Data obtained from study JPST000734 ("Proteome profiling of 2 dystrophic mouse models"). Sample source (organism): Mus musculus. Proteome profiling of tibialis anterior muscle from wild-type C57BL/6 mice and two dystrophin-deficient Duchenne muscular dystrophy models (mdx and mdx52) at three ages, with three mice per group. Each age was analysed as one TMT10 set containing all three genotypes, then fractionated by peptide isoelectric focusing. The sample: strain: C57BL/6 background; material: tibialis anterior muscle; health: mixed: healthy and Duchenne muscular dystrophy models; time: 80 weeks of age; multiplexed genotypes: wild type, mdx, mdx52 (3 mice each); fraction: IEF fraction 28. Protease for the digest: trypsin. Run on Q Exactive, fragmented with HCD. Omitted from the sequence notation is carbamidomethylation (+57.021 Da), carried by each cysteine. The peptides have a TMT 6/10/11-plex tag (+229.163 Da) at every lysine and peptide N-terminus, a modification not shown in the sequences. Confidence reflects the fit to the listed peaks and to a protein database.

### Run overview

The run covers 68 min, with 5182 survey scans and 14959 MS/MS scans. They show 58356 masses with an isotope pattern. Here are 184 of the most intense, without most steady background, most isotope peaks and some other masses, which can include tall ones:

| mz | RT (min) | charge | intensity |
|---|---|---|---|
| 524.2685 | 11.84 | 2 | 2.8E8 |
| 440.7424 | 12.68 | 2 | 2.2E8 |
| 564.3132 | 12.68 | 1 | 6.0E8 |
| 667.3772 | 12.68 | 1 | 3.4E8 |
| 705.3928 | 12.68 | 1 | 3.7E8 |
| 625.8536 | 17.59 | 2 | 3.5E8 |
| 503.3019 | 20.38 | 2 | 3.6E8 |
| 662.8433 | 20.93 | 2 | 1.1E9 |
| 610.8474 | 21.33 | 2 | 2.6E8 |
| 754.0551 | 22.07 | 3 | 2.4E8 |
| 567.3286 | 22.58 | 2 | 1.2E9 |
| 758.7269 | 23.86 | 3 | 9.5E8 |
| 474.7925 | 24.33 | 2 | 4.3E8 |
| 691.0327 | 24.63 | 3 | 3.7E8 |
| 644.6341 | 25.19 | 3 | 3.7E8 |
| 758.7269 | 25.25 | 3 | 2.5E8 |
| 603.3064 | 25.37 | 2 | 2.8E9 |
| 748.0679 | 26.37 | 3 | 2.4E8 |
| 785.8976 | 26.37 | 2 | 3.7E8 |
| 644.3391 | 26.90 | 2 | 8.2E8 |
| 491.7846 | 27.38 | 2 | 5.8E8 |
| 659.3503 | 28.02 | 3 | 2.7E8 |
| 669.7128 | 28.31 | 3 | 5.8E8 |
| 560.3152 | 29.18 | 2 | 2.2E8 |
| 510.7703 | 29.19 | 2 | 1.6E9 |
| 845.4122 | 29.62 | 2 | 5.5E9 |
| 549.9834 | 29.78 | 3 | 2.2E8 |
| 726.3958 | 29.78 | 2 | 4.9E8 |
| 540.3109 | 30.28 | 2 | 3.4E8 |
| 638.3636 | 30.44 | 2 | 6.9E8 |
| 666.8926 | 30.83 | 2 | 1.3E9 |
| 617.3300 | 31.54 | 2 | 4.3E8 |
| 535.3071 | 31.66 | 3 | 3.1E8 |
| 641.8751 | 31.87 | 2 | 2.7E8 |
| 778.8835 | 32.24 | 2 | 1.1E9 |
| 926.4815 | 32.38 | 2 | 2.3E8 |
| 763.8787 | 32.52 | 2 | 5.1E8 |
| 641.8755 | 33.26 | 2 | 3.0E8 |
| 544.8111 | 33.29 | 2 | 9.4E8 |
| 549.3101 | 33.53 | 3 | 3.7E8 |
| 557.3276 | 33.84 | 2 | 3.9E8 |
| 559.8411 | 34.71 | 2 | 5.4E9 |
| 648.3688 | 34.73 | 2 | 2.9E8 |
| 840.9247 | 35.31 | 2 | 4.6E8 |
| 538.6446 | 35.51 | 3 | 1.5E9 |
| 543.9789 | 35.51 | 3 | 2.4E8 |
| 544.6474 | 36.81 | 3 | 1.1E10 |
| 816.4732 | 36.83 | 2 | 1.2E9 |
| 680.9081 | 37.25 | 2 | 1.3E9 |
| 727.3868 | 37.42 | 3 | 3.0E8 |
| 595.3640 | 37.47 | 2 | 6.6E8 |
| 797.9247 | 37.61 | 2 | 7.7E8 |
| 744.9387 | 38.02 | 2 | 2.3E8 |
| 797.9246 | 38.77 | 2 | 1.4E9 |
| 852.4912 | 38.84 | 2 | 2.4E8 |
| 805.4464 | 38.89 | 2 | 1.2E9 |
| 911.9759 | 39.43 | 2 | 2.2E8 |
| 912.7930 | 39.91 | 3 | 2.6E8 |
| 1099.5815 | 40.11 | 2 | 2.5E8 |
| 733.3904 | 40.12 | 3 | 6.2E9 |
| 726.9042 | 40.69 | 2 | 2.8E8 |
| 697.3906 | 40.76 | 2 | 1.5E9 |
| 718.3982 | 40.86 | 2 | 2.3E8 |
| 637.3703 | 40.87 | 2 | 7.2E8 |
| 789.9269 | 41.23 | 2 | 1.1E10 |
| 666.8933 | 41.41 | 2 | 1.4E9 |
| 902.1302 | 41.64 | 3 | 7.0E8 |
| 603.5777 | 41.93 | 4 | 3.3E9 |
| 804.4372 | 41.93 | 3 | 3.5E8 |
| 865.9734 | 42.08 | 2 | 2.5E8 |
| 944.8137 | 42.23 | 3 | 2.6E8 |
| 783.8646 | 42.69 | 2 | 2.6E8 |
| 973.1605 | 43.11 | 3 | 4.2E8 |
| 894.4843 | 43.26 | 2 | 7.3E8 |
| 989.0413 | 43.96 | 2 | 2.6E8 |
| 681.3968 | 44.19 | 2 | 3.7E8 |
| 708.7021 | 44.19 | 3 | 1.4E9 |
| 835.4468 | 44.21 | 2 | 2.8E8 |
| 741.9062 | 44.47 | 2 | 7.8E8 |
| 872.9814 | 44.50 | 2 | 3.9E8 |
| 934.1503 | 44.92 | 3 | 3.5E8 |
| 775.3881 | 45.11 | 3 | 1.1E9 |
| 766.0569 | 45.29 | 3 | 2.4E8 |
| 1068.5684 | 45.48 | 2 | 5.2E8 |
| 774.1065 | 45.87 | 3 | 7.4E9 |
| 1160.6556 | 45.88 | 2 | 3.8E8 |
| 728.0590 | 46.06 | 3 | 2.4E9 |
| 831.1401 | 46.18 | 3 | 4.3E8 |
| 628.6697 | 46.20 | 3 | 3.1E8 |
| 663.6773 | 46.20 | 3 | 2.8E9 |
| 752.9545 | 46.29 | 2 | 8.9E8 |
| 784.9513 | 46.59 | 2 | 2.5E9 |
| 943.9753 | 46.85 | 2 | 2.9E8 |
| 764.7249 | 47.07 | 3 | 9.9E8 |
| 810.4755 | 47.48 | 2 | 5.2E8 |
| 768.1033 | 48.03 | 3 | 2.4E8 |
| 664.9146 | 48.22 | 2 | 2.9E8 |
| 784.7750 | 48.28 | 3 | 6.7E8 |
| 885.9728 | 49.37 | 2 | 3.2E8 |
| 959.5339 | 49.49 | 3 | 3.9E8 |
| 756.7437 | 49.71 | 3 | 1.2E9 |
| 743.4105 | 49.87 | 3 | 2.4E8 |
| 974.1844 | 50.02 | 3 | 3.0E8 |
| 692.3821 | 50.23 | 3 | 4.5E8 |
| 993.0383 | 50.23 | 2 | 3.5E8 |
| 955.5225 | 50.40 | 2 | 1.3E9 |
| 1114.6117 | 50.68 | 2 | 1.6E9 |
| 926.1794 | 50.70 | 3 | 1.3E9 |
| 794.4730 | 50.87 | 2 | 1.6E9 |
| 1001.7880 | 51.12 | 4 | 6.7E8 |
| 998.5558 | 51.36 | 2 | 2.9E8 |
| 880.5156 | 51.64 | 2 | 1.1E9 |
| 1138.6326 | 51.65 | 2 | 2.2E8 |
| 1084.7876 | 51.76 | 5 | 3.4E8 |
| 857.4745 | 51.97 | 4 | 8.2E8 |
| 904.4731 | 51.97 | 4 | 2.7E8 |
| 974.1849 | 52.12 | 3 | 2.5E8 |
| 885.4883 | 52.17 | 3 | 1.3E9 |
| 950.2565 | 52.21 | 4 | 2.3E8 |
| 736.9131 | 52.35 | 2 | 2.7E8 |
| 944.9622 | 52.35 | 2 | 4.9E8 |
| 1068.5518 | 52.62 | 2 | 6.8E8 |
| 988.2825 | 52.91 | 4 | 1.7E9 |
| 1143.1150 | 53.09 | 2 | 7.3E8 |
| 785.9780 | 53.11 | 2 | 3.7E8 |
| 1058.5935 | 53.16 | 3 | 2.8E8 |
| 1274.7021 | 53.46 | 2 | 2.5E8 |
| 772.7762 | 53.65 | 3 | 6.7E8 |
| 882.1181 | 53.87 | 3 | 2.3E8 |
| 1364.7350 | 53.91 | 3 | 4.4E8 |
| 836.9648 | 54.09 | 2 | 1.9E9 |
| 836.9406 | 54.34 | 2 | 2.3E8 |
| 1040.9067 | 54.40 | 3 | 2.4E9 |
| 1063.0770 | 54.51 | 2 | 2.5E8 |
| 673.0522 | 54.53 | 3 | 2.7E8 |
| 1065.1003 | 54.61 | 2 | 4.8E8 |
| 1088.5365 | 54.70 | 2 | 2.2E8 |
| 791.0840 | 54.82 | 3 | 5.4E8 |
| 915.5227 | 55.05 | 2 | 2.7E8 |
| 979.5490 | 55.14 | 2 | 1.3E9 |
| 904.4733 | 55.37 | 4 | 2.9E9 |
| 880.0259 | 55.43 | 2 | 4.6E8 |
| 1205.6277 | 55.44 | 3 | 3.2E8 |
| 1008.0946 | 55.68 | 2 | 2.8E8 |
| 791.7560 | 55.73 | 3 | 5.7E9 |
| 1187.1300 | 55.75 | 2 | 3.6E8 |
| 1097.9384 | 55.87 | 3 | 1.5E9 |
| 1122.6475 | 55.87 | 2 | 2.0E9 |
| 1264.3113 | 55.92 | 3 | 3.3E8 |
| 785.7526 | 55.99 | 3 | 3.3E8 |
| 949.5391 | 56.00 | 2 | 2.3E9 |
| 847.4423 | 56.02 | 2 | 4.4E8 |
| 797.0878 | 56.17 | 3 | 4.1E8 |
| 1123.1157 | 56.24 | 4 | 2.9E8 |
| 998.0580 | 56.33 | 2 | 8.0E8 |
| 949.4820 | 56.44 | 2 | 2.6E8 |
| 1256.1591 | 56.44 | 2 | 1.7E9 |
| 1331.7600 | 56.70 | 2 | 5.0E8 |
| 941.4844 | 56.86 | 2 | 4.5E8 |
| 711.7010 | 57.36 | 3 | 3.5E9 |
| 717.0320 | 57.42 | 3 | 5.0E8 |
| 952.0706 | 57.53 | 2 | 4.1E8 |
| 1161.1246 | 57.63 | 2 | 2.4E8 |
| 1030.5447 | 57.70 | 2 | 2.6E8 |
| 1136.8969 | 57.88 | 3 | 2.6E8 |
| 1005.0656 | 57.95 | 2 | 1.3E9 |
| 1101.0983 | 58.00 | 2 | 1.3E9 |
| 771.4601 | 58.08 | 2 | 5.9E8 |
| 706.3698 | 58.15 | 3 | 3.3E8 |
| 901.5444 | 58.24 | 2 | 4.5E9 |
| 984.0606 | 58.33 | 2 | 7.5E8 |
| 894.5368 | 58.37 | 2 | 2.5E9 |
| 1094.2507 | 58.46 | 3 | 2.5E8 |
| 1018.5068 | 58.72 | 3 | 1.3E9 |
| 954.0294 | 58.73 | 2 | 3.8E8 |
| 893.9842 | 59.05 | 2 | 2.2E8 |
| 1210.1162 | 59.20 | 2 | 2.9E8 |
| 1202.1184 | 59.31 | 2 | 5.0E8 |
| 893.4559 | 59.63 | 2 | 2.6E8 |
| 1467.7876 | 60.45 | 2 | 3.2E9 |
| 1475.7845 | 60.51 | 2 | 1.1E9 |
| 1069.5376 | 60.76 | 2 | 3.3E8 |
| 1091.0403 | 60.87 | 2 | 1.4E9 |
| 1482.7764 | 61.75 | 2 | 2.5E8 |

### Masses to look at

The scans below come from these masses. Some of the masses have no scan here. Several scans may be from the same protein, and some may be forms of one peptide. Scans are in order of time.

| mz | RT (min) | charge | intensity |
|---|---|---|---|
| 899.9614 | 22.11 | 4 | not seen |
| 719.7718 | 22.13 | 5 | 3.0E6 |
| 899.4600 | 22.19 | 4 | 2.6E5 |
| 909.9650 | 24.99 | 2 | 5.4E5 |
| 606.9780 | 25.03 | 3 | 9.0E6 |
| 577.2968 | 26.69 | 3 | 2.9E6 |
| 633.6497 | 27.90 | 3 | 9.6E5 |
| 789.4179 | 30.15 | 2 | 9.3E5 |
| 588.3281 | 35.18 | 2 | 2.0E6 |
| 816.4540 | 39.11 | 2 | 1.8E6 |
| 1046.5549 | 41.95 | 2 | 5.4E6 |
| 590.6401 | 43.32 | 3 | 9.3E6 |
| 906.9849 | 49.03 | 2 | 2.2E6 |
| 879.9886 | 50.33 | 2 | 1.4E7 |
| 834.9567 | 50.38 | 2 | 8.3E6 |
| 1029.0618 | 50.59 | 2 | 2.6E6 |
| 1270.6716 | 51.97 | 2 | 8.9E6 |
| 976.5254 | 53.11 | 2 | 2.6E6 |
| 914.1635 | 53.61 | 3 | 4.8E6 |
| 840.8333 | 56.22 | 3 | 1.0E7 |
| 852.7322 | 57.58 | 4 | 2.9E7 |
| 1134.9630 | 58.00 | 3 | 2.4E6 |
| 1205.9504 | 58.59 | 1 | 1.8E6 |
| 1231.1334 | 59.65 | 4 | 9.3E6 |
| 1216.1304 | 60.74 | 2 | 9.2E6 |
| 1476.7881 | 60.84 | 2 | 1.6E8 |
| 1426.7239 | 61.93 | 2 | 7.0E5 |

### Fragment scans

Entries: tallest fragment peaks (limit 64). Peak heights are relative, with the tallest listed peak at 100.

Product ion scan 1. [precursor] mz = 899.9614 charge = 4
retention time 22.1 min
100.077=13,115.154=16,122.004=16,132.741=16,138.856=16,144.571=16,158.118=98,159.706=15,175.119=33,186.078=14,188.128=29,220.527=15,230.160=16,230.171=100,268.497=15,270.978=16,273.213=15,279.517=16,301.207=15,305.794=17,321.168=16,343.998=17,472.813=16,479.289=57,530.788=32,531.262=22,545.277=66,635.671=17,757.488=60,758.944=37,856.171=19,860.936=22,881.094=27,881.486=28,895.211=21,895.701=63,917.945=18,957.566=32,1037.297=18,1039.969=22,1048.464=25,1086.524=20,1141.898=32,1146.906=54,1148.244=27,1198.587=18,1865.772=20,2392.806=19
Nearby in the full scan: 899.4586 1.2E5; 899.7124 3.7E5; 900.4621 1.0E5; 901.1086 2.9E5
Leading candidate: AEDEGSTEEGGKADEDKSDAEGKPAR selected as M+2 (90%)
Source protein: Transcription elongation factor A protein-like 5 (Tceal5, Q8CCT4)
Peak assignments: whole tag (230.171) | b3 (545.277) | y5 (757.488) | y7²⁺ (479.289) | y10²⁺ (758.944) | y1 (175.119) | y7 (957.566) | b8 (1048.464) | b16²⁺ (1039.969) | parent-NH3⁴⁺ (895.211) | b14²⁺ (917.945) | b1 (301.207) | a1 (273.213)

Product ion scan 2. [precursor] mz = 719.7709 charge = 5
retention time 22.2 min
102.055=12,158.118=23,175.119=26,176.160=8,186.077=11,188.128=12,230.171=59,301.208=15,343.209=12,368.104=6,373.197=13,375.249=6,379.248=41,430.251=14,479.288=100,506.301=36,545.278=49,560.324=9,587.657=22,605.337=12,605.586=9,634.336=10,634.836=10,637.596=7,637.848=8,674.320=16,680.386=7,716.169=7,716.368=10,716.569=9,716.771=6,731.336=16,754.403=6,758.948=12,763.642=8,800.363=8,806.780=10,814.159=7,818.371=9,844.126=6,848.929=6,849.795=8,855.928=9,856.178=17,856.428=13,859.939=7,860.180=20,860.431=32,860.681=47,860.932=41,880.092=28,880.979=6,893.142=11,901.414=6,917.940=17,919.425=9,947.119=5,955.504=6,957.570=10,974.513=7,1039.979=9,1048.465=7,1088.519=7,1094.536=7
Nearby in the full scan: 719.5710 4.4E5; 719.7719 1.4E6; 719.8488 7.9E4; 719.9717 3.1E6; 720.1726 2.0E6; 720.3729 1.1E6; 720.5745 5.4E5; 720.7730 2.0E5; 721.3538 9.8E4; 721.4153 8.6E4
Leading candidate: AEDEGSTEEGGKADEDKSDAEGKPAR (99%)
Source protein: Transcription elongation factor A protein-like 5 (Tceal5, Q8CCT4)
Peak assignments: y7²⁺ (479.288) | whole tag (230.171) | b3 (545.278) | y5²⁺ (379.248) | b13²⁺ iso1 (860.932) | y10³⁺ (506.301) | b13²⁺ (860.431) | b19³⁺ (880.092) | y1 (175.119) | y12³⁺ (587.657) | b14²⁺ (917.940) | b5 (731.336) | b4 (674.320) | b1 (301.208) | b2 (430.251) | y3 (343.209) | imm(E) (102.055) | y10²⁺ (758.948) | y7 (957.570) | y17³⁺ (806.780) | parent-NH3⁵⁺ (716.368) | b7 (919.425) | b6 (818.371) | internal DKS (560.324) | b16²⁺ (1039.979) | parent-NH3⁵⁺ iso1 (716.569) | b6-H2O (800.363) | y18³⁺ (849.795) | b8 (1048.465) | y22³⁺ (974.513) | parent-H2O⁵⁺ (716.169) | parent-NH3⁵⁺ iso2 (716.771) | y21³⁺ (955.504) | b7-H2O (901.414) | y12²⁺ (880.979)

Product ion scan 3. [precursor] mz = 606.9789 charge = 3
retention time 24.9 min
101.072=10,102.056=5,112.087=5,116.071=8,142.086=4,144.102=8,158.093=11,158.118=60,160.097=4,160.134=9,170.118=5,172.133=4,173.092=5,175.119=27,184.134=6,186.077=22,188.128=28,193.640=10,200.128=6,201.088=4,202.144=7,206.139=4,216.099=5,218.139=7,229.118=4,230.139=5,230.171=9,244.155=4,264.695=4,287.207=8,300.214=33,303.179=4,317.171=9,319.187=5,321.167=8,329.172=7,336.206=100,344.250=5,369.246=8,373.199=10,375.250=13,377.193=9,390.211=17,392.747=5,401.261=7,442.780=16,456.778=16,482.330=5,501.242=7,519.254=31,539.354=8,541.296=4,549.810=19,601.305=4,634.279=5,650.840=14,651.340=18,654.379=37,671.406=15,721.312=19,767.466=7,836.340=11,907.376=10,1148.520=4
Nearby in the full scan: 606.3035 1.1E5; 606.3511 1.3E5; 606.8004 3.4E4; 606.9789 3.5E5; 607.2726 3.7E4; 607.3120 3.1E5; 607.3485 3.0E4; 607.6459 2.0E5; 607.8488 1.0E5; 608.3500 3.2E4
Leading candidate: RLGDLQADSDESQR (99%)
Source protein: Unconventional myosin-XVIIIa (Myo18a, A0A4Y5WWJ7)
Peak assignments: b4²⁺ (336.206) | b4-NH3 (654.379) | y4 (519.254) | y1 (175.119) | y6 (721.312) | b8²⁺ (549.810) | b10²⁺ iso1 (651.340) | y3 (390.211) | b6²⁺ (456.778) | b4 (671.406) | b10²⁺ (650.840) | y7 (836.340) | y1-NH3 (158.093) | imm(Q) (101.072) | b1²⁺ (193.640) | y8 (907.376) | whole tag (230.171) | b3-NH3 (539.354) | b5-NH3 (767.466) | y4-H2O (501.242) | imm(R-NH3) (112.087) | internal SQ (216.099) | y5 (634.279) | b2-NH3 (482.330) | imm(E) (102.056) | b5²⁺ (392.747) | y10 (1148.520) | parent-NH3³⁺ (601.305) | b8-NH3²⁺ (541.296) | y2 (303.179) | internal DL (229.118)

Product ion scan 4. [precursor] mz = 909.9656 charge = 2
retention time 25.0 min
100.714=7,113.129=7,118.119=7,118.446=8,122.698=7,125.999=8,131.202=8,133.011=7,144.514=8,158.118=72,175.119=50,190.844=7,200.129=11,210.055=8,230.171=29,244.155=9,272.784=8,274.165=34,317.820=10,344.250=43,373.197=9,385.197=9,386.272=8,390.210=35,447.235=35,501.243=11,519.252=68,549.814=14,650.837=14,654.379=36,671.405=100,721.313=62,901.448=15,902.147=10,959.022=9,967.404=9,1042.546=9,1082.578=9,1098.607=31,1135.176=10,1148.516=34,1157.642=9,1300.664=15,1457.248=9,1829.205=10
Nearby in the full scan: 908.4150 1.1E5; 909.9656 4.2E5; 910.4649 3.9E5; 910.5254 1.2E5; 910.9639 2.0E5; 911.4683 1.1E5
Same neutral mass as scan 3, in a different charge state and at about the same time. The peaks in common include scan 3's b4, b8²⁺, b10²⁺, y1, y3, y4, y6 and y10.
Leading candidate: RLGDLQADSDESQR (90%)
Source protein: Unconventional myosin-XVIIIa (Myo18a, A0A4Y5WWJ7)
Peak assignments: b4 (671.405) | y4 (519.252) | y6 (721.313) | y1 (175.119) | b4-NH3 (654.379) | y3 (390.210) | y10 (1148.516) | b8 (1098.607) | whole tag (230.171) | parent-NH3²⁺ (901.448) | b10 (1300.664) | b8²⁺ (549.814) | b10²⁺ (650.837) | y4-H2O (501.243) | b1 (386.272)

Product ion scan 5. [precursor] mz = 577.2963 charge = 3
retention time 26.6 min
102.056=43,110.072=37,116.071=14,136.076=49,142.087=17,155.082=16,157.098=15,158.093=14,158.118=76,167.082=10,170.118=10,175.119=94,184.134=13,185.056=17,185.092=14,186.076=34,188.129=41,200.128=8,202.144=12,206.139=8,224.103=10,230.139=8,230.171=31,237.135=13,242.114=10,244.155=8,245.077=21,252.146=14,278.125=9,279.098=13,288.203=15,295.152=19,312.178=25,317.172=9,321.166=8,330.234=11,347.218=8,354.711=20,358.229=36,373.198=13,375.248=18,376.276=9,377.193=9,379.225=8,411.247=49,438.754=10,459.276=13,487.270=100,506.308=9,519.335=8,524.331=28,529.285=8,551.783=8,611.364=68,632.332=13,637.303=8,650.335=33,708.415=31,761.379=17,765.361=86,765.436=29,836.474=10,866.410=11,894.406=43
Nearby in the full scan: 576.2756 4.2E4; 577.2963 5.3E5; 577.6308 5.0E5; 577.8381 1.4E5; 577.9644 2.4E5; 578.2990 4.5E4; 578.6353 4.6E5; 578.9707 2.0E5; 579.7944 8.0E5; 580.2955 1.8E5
Leading candidate: QEYDEAGPSIVHR (99%)
Source protein: Actin, alpha skeletal muscle (Acta1, P68134) (or a close relative)
Peak assignments: b2 (487.270) | y1 (175.119) | b4 (765.361) | y5 (611.364) | y3 (411.247) | imm(Y) (136.076) | imm(E) (102.056) | b5 (894.406) | imm(H) (110.072) | b1 (358.229) | b3 (650.335) | whole tag (230.171) | y6 (708.415) | y7 (765.436) | y4 (524.331) | y2 (312.178) | internal DE (245.077) | y6²⁺ (354.711) | y2-NH3 (295.152) | internal GP (155.082) | internal PS-CO (157.098) | y1-NH3 (158.093) | internal PS (185.092) | a2 (459.276) | internal YD (279.098) | internal VH (237.135) | a1 (330.234) | a5 (866.410) | internal GPS (242.114) | internal PS-H2O (167.082) | y8 (836.474) | internal GPS-H2O (224.103)

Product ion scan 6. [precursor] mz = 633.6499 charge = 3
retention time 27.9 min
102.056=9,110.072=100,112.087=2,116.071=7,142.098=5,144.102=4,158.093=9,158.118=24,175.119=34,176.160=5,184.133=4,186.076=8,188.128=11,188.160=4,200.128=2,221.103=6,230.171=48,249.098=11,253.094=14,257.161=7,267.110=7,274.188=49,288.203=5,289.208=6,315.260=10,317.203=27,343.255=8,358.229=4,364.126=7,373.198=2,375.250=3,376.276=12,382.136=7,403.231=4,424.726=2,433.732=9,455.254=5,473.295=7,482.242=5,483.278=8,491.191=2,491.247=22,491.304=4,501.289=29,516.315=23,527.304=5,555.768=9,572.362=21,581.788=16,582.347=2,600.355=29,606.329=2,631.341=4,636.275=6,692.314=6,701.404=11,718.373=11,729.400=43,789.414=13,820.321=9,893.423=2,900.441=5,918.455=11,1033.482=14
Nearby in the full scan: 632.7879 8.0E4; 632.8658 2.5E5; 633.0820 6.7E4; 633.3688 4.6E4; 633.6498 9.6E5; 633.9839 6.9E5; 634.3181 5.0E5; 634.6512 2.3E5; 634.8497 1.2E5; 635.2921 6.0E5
Leading candidate: SPSVEHDEASDLEVR (99%)
Source protein: Smoothelin-like protein 2 (Smtnl2, Q8CI12)
Peak assignments: imm(H) (110.072) | y2 (274.188) | whole tag (230.171) | b5 (729.400) | y1 (175.119) | b3 (501.289) | b4 (600.355) | b1 (317.203) | y4 (516.315) | b7²⁺ (491.247) | a4 (572.362) | internal HD (253.094) | y9 (1033.482) | y7 (789.414) | a5 (701.404) | y8 (918.455) | y6 (718.373) | internal EH-H2O (249.098) | imm(E) (102.056) | y1-NH3 (158.093) | b8²⁺ (555.768) | b6²⁺ (433.732) | b3-H2O (483.278) | internal EH (267.110) | internal EHD-H2O (364.126) | y2-NH3 (257.161) | a3 (473.295) | internal EHD (382.136) | a1 (289.208) | b11²⁺ (692.314) | b7-H2O²⁺ (482.242) | y8-H2O (900.441) | y3 (403.231) | y5 (631.341) | imm(R-NH3) (112.087) | b6-H2O²⁺ (424.726) | b4-H2O (582.347)

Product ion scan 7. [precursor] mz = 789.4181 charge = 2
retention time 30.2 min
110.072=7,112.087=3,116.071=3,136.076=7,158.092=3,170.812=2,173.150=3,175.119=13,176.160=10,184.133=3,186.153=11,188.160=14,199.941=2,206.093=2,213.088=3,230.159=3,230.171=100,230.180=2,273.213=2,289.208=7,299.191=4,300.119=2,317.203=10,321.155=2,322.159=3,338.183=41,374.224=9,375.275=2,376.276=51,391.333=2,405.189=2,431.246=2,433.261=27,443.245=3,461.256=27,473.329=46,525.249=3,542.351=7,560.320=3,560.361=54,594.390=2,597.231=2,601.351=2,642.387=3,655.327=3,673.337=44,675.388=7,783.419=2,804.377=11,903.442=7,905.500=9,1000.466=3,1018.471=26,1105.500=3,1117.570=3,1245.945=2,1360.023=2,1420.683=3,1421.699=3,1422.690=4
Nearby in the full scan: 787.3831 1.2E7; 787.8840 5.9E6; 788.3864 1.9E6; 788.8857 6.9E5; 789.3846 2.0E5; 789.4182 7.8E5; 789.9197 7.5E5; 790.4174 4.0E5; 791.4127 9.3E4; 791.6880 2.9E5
Leading candidate: SGSPDMVDSPK (99%)
Source protein: Unconventional myosin-XVIIIa (Myo18a, A0A4Y5WWJ7)
Peak assignments: whole tag (230.171) | y3 (560.361) | y1 (376.276) | y2 (473.329) | b5 (673.337) | b3 (461.256) | a3 (433.261) | b8 (1018.471) | b6 (804.377) | b1 (317.203) | y6 (905.500) | b2 (374.224) | y4 (675.388) | y3-H2O (542.351) | b7 (903.442) | a1 (289.208) | b9 (1105.500) | internal PD (213.088) | b5-H2O (655.327) | y8 (1117.570) | b3-H2O (443.245) | b8-H2O (1000.466) | internal SPD (300.119)

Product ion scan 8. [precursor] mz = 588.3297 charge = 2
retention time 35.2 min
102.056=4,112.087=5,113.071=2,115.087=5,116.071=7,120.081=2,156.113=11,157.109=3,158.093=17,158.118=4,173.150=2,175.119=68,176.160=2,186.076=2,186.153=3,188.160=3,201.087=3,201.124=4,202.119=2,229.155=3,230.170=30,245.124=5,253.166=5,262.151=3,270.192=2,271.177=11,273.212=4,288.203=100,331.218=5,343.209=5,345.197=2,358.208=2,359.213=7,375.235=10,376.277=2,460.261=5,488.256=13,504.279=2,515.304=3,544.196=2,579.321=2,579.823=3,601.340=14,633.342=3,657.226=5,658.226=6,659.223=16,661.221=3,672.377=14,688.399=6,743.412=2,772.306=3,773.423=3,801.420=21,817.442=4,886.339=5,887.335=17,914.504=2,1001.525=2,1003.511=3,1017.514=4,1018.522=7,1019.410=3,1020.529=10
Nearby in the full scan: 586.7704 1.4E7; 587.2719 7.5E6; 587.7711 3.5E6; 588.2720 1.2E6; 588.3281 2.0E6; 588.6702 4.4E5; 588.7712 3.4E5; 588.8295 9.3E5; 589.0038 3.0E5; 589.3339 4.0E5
Leading candidate: EELAELSR (99%)
Source protein: Tetratricopeptide repeat protein 19, mitochondrial (Ttc19, Q8CC21)
Peak assignments: y1 (175.119) | whole tag (230.170) | b5 (801.420) | y1-NH3 (158.093) | b3 (601.340) | b4 (672.377) | b2 (488.256) | y3 (375.235) | b1 (359.213) | y6 (688.399) | imm(R-NH3) (112.087) | a2 (460.261) | y2-NH3 (245.124) | a1 (331.218) | y7 (817.442) | imm(E) (102.056) | y1-H2O (157.109) | a5 (773.423) | parent-H2O²⁺ iso1 (579.823) | y2 (262.151) | b6 (914.504) | parent-H2O²⁺ (579.321) | y3-NH3 (358.208) | y4 (504.279)

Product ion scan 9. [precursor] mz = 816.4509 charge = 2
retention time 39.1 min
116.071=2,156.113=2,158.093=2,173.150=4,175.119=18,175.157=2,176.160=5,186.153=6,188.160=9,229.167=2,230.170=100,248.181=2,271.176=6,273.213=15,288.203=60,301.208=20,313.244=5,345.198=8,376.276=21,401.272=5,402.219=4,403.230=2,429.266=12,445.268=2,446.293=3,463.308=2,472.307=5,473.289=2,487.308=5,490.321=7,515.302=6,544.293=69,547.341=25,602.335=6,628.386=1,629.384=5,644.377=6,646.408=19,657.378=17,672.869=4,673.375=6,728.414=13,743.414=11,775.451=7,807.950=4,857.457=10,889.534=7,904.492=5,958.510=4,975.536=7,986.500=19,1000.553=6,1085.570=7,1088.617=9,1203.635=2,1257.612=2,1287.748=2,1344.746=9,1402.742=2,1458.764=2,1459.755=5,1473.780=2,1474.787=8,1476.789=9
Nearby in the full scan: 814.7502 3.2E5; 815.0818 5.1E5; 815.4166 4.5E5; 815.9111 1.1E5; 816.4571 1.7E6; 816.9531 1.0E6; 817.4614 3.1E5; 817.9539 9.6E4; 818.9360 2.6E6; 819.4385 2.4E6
Leading candidate: AQDLAEEVGNK (90%)
Source protein: 43 kDa receptor-associated protein of the synapse (Rapsn, P12672)
Peak assignments: whole tag (230.170) | b3 (544.293) | y3 (547.341) | y1 (376.276) | b1 (301.208) | b7 (986.500) | y4 (646.408) | b4 (657.378) | a1 (273.213) | b5 (728.414) | b2 (429.266) | b6 (857.457) | y8 (1088.617) | y5 (775.451) | b8 (1085.570) | y7 (975.536) | y2 (490.321) | y2-H2O (472.307) | a2 (401.272) | y4-NH3 (629.384) | y6 (904.492) | y7-NH3 (958.510) | y2-NH3 (473.289) | y9 (1203.635)

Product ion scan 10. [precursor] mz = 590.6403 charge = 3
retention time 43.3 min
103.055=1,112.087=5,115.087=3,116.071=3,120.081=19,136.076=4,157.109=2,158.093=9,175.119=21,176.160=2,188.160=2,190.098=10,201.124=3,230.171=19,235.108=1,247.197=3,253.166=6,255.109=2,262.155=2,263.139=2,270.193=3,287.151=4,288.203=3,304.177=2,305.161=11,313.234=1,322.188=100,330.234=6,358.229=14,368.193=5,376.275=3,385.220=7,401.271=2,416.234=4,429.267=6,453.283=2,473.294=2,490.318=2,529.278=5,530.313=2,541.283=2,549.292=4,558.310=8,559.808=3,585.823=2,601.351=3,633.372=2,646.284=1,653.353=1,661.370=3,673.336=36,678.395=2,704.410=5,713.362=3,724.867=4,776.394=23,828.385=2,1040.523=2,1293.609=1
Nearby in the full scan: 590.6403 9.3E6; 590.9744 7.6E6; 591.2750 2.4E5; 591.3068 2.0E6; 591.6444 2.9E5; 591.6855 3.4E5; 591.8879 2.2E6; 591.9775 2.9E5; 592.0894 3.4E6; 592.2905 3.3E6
Leading candidate: QAEDIRDIYDFR (99%)
Source protein: Calcium/calmodulin-dependent protein kinase type 1 (Camk1, Q91YS8)
Peak assignments: y2 (322.188) | b4 (673.336) | y1 (175.119) | imm(F) (120.081) | whole tag (230.171) | b1 (358.229) | y2-NH3 (305.161) | y1-NH3 (158.093) | b3 (558.310) | internal DIR (385.220) | b2 (429.267) | a1 (330.234) | imm(R-NH3) (112.087) | b7²⁺ (529.278) | y8²⁺ (549.292) | b10²⁺ (724.867) | imm(Y) (136.076) | y5 (713.362) | internal IR (270.193) | y6 (828.385) | y2-H2O (304.177) | y1-H2O (157.109) | a3 (530.313) | b8²⁺ (585.823) | b3-NH3 (541.283) | b7-NH3 (1040.523) | a2 (401.271)

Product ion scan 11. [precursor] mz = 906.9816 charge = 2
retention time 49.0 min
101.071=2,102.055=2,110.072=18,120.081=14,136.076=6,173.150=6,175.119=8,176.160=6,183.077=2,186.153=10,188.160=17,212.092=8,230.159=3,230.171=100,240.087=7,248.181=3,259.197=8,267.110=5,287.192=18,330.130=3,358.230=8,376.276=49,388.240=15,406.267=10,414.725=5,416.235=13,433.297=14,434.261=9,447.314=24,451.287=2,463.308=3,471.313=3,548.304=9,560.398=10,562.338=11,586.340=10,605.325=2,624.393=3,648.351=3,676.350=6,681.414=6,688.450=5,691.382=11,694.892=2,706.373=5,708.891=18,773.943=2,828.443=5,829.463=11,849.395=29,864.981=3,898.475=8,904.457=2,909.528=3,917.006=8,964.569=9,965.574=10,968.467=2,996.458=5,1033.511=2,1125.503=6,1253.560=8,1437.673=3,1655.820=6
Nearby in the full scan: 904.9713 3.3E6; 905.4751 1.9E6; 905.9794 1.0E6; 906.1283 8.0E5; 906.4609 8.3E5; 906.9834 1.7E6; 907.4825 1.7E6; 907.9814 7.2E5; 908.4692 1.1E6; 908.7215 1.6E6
Leading candidate: GFNGEDFEQLAK (99%)
Source protein: Consortin (Cnst, Q8CBC4)
Peak assignments: whole tag (230.171) | y1 (376.276) | b6 (849.395) | y2 (447.314) | b1 (287.192) | imm(F) (120.081) | y3 (560.398) | y6 iso1 (965.574) | a2 (406.267) | y6 (964.569) | b2 (434.261) | b3 (548.304) | a1 (259.197) | b9 (1253.560) | parent-NH3²⁺ (898.475) | b8 (1125.503) | y4 (688.450) | b7 (996.458) | a7 (968.467) | b4 (605.325) | imm(E) (102.055) | imm(Q) (101.071)

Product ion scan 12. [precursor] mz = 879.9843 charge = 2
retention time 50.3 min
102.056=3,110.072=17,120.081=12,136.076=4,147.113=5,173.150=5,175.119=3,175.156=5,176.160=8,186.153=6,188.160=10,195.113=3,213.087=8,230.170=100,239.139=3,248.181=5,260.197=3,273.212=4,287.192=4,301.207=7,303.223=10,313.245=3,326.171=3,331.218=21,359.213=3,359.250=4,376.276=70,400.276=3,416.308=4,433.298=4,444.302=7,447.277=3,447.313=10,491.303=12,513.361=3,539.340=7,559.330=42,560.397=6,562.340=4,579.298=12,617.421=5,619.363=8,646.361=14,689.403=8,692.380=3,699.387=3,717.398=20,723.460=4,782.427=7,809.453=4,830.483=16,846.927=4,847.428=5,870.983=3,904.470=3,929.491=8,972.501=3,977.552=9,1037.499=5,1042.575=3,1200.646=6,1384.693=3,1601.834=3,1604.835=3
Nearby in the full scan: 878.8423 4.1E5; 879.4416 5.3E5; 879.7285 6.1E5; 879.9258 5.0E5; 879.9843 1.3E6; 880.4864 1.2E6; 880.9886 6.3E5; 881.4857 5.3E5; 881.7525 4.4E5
Leading candidate: TLDSALFYQDK (90%)
Source protein: Ubiquitin carboxyl-terminal hydrolase 24 (Usp24, B1AY13)
Peak assignments: whole tag (230.170) | y1 (376.276) | b3 (559.330) | b1 (331.218) | b5 (717.398) | b6 (830.483) | b4 (646.361) | imm(F) (120.081) | y2 (491.303) | a1 (303.223) | b7 (977.552) | y5 (929.491) | y3 (619.363) | a5 (689.403) | y4 (782.427) | b2 (444.302) | y8 (1200.646) | imm(Y) (136.076) | y1-NH3 (359.250) | a2 (416.308) | y6 (1042.575) | b5-H2O (699.387) | parent-H2O²⁺ (870.983)

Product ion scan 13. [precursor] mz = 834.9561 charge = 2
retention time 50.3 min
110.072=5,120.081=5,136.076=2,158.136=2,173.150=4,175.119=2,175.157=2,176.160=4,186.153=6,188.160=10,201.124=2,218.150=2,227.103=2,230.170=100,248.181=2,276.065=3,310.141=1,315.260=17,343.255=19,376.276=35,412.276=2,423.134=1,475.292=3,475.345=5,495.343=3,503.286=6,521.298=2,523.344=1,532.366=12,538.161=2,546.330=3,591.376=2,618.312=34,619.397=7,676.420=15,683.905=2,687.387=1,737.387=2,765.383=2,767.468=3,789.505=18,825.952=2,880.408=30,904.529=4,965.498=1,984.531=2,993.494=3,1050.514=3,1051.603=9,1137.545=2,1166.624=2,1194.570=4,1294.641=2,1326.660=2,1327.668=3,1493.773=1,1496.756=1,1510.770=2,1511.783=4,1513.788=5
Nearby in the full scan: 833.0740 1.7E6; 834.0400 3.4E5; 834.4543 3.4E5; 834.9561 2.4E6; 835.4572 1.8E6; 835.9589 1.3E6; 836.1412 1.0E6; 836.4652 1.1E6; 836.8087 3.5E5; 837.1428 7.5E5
Leading candidate: ICDFDLGSGVK (99%)
Source protein: MAP kinase-interacting serine/threonine-protein kinase 1 (Mknk1, O08605)
Peak assignments: whole tag (230.170) | y1 (376.276) | b3 (618.312) | b5 (880.408) | b1 (343.255) | y6 (789.505) | a1 (315.260) | y5 (676.420) | y3 (532.366) | y8 (1051.603) | y4 (619.397) | b2 (503.286) | imm(F) (120.081) | y2 (475.345) | y7 (904.529) | b9 (1194.570) | b6 (993.494) | internal CD (276.065) | a2 (475.292) | b7 (1050.514) | y10 iso1 (1327.668) | b4 (765.383) | y10 (1326.660) | internal CDFD (538.161) | y9 (1166.624) | b8 (1137.545) | parent-H2O²⁺ (825.952) | a4 (737.387) | internal CDF (423.134) | a6 (965.498)

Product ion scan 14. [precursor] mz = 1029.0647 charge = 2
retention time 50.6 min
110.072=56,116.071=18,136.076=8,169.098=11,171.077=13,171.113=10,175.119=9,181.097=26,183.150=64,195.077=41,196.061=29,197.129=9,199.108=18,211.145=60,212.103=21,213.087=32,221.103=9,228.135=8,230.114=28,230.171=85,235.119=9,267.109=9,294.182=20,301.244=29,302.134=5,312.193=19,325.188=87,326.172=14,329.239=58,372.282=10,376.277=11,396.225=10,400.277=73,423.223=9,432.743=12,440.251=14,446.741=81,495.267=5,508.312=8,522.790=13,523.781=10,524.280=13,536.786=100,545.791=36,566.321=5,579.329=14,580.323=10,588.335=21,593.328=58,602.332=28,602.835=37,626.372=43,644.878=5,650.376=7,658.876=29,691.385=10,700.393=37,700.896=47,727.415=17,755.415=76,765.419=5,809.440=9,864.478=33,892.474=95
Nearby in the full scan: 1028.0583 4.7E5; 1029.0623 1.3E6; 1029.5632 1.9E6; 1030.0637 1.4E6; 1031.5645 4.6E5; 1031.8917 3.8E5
Leading candidate: VAPEEHPTLLTEAPLNP (99%)
Source protein: Actin, alpha skeletal muscle (Acta1, P68134) (or a close relative)
Peak assignments: b8-H2O²⁺ (536.786) | b6 (892.474) | y3-H2O (325.188) | whole tag (230.171) | b5 (755.415) | b2 (400.277) | internal PL-CO (183.150) | internal PL (211.145) | b9-H2O²⁺ (593.328) | b1 (329.239) | imm(H) (110.072) | b11-H2O²⁺ iso1 (700.896) | b4 (626.372) | b11-H2O²⁺ (700.393) | b9²⁺ iso1 (602.835) | b8²⁺ (545.791) | a6 (864.478) | y2-NH3 (213.087) | a1 (301.244) | b10²⁺ (658.876) | b9²⁺ (602.332) | y2 (230.114) | internal PT-H2O (181.097) | y2-H2O (212.103) | internal PTL-H2O (294.182) | internal PTL (312.193) | y1 (116.071) | internal PT (199.108) | y3-NH3 (326.172) | y4 (440.251) | internal AP (169.098) | internal APLN (396.225) | a2 (372.282) | internal PT-CO (171.113) | b13²⁺ (809.440) | internal EH (267.109) | internal HP (235.119) | y4-NH3 (423.223) | internal LN (228.135) | internal TEA (302.134)

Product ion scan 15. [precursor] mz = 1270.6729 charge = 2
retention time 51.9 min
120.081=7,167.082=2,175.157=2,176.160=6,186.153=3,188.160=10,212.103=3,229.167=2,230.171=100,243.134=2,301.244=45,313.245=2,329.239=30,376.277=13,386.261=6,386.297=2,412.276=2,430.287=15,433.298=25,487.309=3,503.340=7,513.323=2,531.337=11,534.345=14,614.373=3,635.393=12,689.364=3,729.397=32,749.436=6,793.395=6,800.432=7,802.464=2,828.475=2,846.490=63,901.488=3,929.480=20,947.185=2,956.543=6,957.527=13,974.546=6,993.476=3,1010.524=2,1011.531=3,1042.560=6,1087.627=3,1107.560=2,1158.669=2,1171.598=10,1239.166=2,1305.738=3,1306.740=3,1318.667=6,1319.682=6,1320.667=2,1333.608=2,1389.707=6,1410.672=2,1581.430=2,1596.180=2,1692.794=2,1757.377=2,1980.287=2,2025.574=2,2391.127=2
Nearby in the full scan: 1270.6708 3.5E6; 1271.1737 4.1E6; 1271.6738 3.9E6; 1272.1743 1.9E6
Leading candidate: VTTM(ox)DAELEFAIQPNTTGK (99%)
Source protein: Moesin (Msn, P26041) (or a close relative)
Peak assignments: whole tag (230.171) | y6 (846.490) | a1 (301.244) | b5-CH4SO (729.397) | b1 (329.239) | y2 (433.298) | b7-CH4SO (929.480) | b2 (430.287) | y3 (534.345) | y7-NH3 (957.527) | y1 (376.277) | y4 (635.393) | b3 (531.337) | b6-CH4SO (800.432) | imm(F) (120.081) | a3 (503.340) | b10-CH4SO iso1 (1319.682) | y7 (974.546) | y5 (749.436) | b5 (793.395) | b8-CH4SO (1042.560) | y7-H2O (956.543) | b10-CH4SO (1318.667) | b11-CH4SO (1389.707) | b7 (993.476) | y10 iso1 (1306.740) | b4-CH4SO (614.373) | y10 (1305.738) | internal PN (212.103) | y8 (1087.627) | internal EL (243.134) | y9 (1158.669) | b2-H2O (412.276) | y6-H2O (828.475) | b3-H2O (513.323)

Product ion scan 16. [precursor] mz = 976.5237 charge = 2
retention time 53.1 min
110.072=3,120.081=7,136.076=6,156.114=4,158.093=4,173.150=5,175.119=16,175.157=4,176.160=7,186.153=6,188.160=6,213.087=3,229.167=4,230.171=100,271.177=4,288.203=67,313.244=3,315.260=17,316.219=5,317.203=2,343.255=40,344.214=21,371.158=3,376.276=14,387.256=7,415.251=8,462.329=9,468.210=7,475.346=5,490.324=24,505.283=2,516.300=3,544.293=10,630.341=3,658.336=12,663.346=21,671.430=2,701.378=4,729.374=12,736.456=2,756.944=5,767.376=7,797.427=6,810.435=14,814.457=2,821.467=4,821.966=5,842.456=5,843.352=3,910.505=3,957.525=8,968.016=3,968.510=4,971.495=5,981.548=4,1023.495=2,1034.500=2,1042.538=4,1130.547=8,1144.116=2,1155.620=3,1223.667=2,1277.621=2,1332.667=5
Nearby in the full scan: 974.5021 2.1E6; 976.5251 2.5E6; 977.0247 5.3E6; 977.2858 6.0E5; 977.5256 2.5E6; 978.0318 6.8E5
Leading candidate: NAENAIEALKEYE (99%)
Source protein: Sarcoplasmic/endoplasmic reticulum calcium ATPase 1 (Atp2a1, Q8R429) (or a close relative)
Peak assignments: whole tag (230.171) | b1 (344.214) | b5 (729.374) | b4 (658.336) | b3 (544.293) | b2 (415.251) | a2 (387.256) | imm(Y) (136.076) | y4 (797.427) | b7 (971.495) | b6 (842.456) | a1 (316.219) | b11²⁺ iso1 (821.966) | b10²⁺ (756.944) | y6 (981.548) | parent-NH3²⁺ iso1 (968.510) | b8 (1042.538) | b11²⁺ (821.467) | a5 (701.378) | y5 (910.505) | parent-NH3²⁺ (968.016) | a4 (630.341) | a3 (516.300) | b9 (1155.620) | y8 (1223.667) | internal EALK (671.430)

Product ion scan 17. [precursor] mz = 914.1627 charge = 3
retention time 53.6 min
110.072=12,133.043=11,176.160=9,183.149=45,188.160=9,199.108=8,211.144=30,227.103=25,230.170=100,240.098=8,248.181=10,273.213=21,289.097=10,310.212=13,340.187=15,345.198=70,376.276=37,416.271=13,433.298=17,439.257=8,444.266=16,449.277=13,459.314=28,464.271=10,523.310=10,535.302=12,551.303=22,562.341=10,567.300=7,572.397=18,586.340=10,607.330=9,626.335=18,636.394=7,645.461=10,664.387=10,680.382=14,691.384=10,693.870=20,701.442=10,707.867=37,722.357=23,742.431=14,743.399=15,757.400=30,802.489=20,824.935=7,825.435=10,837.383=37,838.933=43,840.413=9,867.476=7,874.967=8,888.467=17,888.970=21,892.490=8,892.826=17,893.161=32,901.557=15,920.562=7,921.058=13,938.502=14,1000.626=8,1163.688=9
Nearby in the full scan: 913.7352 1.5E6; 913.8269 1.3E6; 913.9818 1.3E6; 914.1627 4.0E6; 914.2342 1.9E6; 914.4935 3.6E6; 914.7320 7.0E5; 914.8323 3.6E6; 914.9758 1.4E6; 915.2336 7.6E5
Leading candidate: DVYDDGKYVYVVTELM(ox)K (99%)
Source protein: Ribosomal protein S6 kinase alpha-3 (Rps6ka3, P18654)
Peak assignments: whole tag (230.170) | b1 (345.198) | b10²⁺ (838.933) | y1 (376.276) | b8²⁺ (707.867) | b5 (837.383) | parent-CH4SO³⁺ iso1 (893.161) | b9²⁺ (757.400) | y2-CH4SO (459.314) | b4 (722.357) | b11²⁺ iso1 (888.970) | y5-CH4SO (802.489) | b7²⁺ (626.335) | y3-CH4SO (572.397) | parent-CH4SO³⁺ (892.826) | b11²⁺ (888.467) | b2 (444.266) | y6-CH4SO (901.557) | a2 (416.271) | y4-CH4SO (701.442) | y2 (523.310) | b3 (607.330) | y8-CH4SO (1163.688) | y7-CH4SO (1000.626) | y3 (636.394)

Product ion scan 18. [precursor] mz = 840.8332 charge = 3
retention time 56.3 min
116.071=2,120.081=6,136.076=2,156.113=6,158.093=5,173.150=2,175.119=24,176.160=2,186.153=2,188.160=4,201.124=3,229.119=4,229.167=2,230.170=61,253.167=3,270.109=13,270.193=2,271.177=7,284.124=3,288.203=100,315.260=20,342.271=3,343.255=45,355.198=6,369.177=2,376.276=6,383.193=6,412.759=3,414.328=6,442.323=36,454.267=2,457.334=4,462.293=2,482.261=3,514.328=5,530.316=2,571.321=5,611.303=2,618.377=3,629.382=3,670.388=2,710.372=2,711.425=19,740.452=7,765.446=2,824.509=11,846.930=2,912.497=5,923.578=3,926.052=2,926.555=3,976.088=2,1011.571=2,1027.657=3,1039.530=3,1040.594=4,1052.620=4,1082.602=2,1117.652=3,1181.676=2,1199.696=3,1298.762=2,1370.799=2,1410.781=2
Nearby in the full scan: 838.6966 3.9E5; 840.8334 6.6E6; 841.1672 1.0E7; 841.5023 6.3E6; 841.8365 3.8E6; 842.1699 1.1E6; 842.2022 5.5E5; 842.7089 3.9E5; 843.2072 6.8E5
Leading candidate: IVPGDIVEVAVGDKVPADIR (80%) or IVPGDIVEVAVGDKVPADLR (15%)
The sequence fits with Ile and with Leu.
Source protein: Sarcoplasmic/endoplasmic reticulum calcium ATPase 1 (Atp2a1, Q8R429) (or a close relative)
Peak assignments for the first candidate: y2 (288.203) | whole tag (230.170) | b1 (343.255) | b2 (442.323) | y1 (175.119) | a1 (315.260) | b5 (711.425) | internal PGD (270.109) | b6 (824.509) | y2-NH3 (271.177) | a2 (414.328) | internal PGDI (383.193) | y5 (571.321) | y7²⁺ (514.328) | y1-NH3 (158.093) | internal KV (457.334) | b8 (1052.620) | internal DI (229.119) | internal PGDIV (482.261) | b7 (923.578) | y7 (1027.657) | internal PAD (284.124) | y9 (1199.696) | internal VGDK (629.382) | b14²⁺ iso1 (926.555) | internal DI-CO (201.124) | y10 (1298.762) | internal PGDIVE (611.303) | internal GDK (530.316) | y2-H2O (270.193) | y9-H2O (1181.676) | y6 (670.388) | b14²⁺ (926.052) | internal VPGD (369.177)

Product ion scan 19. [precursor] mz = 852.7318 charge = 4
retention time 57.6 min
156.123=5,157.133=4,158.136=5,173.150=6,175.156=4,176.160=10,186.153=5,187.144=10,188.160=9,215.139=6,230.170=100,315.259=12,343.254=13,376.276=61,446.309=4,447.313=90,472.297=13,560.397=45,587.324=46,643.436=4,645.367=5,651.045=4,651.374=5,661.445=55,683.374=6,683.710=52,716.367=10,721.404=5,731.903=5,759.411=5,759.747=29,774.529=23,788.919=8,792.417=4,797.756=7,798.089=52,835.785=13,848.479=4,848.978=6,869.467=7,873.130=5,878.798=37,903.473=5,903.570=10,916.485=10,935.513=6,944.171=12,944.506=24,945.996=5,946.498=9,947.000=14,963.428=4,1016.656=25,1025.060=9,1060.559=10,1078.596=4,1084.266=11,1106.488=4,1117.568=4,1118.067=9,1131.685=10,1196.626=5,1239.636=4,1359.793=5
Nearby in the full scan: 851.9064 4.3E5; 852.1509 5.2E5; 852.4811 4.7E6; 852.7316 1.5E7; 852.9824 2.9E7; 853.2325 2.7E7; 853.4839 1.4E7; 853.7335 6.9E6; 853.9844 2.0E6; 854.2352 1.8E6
Leading candidate: LEDECTELKKDIDDLELTLAK (99%)
Source protein: Myosin-7B (Myh7b, A2AQP0)
Peak assignments: whole tag (230.170) | y2 (447.313) | y1 (376.276) | y4 (661.445) | b14³⁺ (798.089) | b11³⁺ (683.710) | b3 (587.324) | y3 (560.397) | b16³⁺ (878.798) | b13³⁺ (759.747) | y7 (1016.656) | y5 (774.529) | b1 (343.254) | b2 (472.297) | b15³⁺ (835.785) | a1 (315.259) | y6 (903.570) | internal LT-CO (187.144) | b17³⁺ (916.485) | y8 (1131.685) | b4 (716.367) | b11²⁺ (1025.060) | b9²⁺ (788.919) | internal LT (215.139) | y10 (1359.793) | b12³⁺ (721.404) | b14²⁺ (1196.626) | b10³⁺ (645.367) | y4-H2O (643.436) | b7 (1106.488) | parent-NH3⁴⁺ (848.479)

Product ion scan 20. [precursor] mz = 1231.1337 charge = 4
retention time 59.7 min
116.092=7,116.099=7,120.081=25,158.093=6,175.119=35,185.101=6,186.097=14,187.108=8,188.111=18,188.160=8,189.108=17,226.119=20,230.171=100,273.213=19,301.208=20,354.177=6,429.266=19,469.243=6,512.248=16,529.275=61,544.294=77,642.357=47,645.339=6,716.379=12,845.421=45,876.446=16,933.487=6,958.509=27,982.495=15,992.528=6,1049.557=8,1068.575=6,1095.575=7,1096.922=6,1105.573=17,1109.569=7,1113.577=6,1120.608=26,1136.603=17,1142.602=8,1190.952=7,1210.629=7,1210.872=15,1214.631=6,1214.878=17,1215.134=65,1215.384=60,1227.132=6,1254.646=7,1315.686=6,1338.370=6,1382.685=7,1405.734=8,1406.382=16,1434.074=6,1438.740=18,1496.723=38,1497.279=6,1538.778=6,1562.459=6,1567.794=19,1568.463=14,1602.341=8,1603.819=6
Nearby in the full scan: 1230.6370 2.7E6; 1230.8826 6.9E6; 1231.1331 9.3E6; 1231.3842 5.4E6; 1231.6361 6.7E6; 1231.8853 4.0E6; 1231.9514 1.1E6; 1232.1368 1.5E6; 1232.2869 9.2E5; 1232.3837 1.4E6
Leading candidate: AQDTAELFFEDVRLPANALLGEENKGFYYLM(ox)QELPQER selected as M+2 (85%)
Source protein: Long-chain specific acyl-CoA dehydrogenase, mitochondrial (Acadl, P51174)
Peak assignments: whole tag (230.171) | b3 (544.294) | parent-CH4SO⁴⁺ iso2 (1215.134) | y4 (529.275) | parent-CH4SO⁴⁺ iso3 (1215.384) | y5 (642.357) | b6 (845.421) | b11 (1496.723) | y1 (175.119) | b7 (958.509) | imm(F) (120.081) | b1 (301.208) | internal PQ (226.119) | b2 (429.266) | a1 (273.213) | parent-CH4SO⁴⁺ iso1 (1214.878) | b8 (1105.573) | b13²⁺ (876.446) | y4-NH3 (512.248) | y8-CH4SO (982.495) | b5 (716.379) | y9-CH4SO (1095.575) | b18²⁺ (1109.569) | y1-NH3 (158.093) | parent-CH4SO⁴⁺ (1214.631) | b4 (645.339) | internal PANA (354.177) | b22²⁺ (1315.686)

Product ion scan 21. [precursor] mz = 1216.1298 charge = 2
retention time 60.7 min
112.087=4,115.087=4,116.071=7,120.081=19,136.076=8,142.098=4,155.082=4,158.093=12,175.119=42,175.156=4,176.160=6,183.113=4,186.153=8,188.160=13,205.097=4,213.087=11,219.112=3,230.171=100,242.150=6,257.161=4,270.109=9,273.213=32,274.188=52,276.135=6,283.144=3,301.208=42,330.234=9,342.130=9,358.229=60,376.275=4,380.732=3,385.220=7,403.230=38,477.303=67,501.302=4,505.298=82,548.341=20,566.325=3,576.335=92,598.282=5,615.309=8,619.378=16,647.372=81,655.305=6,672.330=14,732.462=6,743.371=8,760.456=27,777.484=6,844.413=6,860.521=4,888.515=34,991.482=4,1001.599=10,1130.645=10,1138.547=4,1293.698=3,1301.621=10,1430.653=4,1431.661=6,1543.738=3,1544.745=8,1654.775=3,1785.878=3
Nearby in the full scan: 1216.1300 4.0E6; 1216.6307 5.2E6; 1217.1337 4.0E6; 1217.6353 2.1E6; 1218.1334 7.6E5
Leading candidate: AGFAALQLEYFFTAGPDEVR (99%)
Source protein: Obg-like ATPase 1 (Ola1, Q9CZ30)
Peak assignments: whole tag (230.171) | b4 (576.335) | b3 (505.298) | b5 (647.372) | a3 (477.303) | b2 (358.229) | y2 (274.188) | y1 (175.119) | b1 (301.208) | y3 (403.230) | b7 (888.515) | a1 (273.213) | b6 (760.456) | a4 (548.341) | imm(F) (120.081) | a5 (619.378) | y6 (672.330) | y1-NH3 (158.093) | internal PD (213.087) | b8 (1001.599) | b9 (1130.645) | y11 (1301.621) | internal PDE (342.130) | a2 (330.234) | internal GPD (270.109) | imm(Y) (136.076) | y7 (743.371) | y5 (615.309) | y3-H2O (385.220) | internal LQ (242.150) | y12 iso1 (1431.661) | a6 (732.462) | internal GFA (276.135) | y8 (844.413) | y6-NH3 (655.305) | y5-NH3 (598.282) | imm(R-NH3) (112.087) | y10 (1138.547) | y2-NH3 (257.161) | y9 (991.482) | internal GF (205.097) | y12 (1430.653) | internal GP (155.082) | a7 (860.521) | b10 (1293.698) | y13 (1543.738) | y14-NH3 (1654.775) | internal FA (219.112)

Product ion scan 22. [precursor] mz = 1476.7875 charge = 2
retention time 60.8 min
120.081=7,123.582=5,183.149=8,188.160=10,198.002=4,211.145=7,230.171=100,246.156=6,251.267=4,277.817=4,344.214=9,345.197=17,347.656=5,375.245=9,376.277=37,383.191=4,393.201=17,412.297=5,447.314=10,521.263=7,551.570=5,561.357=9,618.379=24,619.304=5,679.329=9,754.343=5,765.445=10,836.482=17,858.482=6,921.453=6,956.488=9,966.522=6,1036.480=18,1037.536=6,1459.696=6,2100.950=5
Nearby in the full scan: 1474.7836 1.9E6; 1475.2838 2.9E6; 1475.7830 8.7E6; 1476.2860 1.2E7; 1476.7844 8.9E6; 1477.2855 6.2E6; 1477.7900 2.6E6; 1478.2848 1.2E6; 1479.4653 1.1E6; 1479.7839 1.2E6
Leading candidate: none found

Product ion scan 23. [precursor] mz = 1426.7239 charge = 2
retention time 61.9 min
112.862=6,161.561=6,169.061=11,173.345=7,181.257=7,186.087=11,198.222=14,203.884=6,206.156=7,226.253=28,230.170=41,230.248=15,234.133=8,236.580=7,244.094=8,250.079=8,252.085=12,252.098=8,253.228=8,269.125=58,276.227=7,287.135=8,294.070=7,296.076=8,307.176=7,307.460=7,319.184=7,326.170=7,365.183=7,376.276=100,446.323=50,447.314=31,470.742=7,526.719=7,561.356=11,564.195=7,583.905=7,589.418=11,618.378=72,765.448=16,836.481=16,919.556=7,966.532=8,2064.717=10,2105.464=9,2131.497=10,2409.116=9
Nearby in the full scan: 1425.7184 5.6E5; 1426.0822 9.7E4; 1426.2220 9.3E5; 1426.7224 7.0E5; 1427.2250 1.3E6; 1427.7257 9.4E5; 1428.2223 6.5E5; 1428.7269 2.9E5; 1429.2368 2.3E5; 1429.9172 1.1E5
Leading candidate: TGGTLEDQIIEAN(deam)PAM(ox)EAFGNAK (40%) or TGGTLEDQ(deam)IIEANPAM(ox)EAFGNAK (35%) or TGGTLEDQIIEANPAM(ox)EAFGNAK selected as M+1 (5%)
A deamidated peptide is hard to tell from a heavier isotope of the unmodified one.
Source protein: Myosin-7B (Myh7b, A2AQP0), if the peptide is right
Peak assignments for the first candidate: y1 (376.276) | y4 (618.378) | whole tag (230.170) | y2 (447.314) | y6 (836.481) | y5 (765.448) | y3 (561.356)

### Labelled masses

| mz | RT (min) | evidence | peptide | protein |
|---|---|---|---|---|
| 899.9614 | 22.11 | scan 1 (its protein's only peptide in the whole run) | AEDEGSTEEGGKADEDKSDAEGKPAR selected as M+2 | Tceal5 (rests on one peptide) |
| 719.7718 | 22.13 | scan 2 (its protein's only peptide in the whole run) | AEDEGSTEEGGKADEDKSDAEGKPAR | Tceal5 (rests on one peptide) |
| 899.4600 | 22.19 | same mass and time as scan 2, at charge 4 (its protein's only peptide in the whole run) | AEDEGSTEEGGKADEDKSDAEGKPAR | Tceal5 (rests on one peptide) |
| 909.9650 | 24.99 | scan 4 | RLGDLQADSDESQR | Myo18a |
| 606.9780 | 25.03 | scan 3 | RLGDLQADSDESQR | Myo18a |
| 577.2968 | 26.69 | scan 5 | QEYDEAGPSIVHR | Acta1 (or a close relative) |
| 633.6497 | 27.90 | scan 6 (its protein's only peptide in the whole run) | SPSVEHDEASDLEVR | Smtnl2 (rests on one peptide) |
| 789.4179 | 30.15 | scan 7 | SGSPDMVDSPK | Myo18a |
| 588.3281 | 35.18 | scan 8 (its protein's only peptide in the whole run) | EELAELSR | Ttc19 (rests on one peptide) |
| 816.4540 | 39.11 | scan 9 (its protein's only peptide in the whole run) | AQDLAEEVGNK | Rapsn (rests on one peptide) |
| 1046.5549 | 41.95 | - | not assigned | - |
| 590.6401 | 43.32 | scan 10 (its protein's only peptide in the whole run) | QAEDIRDIYDFR | Camk1 (rests on one peptide) |
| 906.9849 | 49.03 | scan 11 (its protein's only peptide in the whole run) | GFNGEDFEQLAK | Cnst (rests on one peptide) |
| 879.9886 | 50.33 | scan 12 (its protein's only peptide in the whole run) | TLDSALFYQDK | Usp24 (rests on one peptide) |
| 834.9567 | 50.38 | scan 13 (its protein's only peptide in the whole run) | ICDFDLGSGVK | Mknk1 (rests on one peptide) |
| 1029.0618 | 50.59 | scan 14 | VAPEEHPTLLTEAPLNP | Acta1 (or a close relative) |
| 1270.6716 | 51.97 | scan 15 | VTTM(ox)DAELEFAIQPNTTGK | Msn (or a close relative) |
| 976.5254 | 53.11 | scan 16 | NAENAIEALKEYE | Atp2a1 (or a close relative) |
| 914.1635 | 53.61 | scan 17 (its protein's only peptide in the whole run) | DVYDDGKYVYVVTELM(ox)K | Rps6ka3 (rests on one peptide) |
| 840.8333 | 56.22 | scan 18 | IVPGDIVEVAVGDKVPADIR (I or L uncertain) | Atp2a1 (or a close relative) |
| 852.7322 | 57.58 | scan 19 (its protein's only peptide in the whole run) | LEDECTELKKDIDDLELTLAK | Myh7b (rests on one peptide) |
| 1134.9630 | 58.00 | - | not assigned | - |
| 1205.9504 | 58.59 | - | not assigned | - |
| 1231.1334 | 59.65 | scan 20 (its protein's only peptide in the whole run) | AQDTAELFFEDVRLPANALLGEENKGFYYLM(ox)QELPQER selected as M+2 | Acadl (rests on one peptide) |
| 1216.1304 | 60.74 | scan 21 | AGFAALQLEYFFTAGPDEVR | Ola1 |
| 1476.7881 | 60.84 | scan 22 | not assigned | - |
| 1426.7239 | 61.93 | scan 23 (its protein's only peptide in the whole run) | TGGTLEDQIIEAN(deam)PAM(ox)EAFGNAK (only a guess) | Myh7b, if the peptide is right (rests on one peptide) |

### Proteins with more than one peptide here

- Scans 3, 4 and 7: 2 peptides of Unconventional myosin-XVIIIa (Myo18a, A0A4Y5WWJ7). These scans cover residues 209-219 and 1377-1390 of its 2409 residues.
- Scans 5 and 14: 2 peptides of Actin, alpha skeletal muscle (Acta1, P68134). These scans cover residues 98-114 and 362-374 of its 377 residues. Each could also come from a close relative.
- Scans 16 and 18: 2 peptides of Sarcoplasmic/endoplasmic reticulum calcium ATPase 1 (Atp2a1, Q8R429). These scans cover residues 111-123 and 145-164 of its 994 residues. Each could also come from a close relative.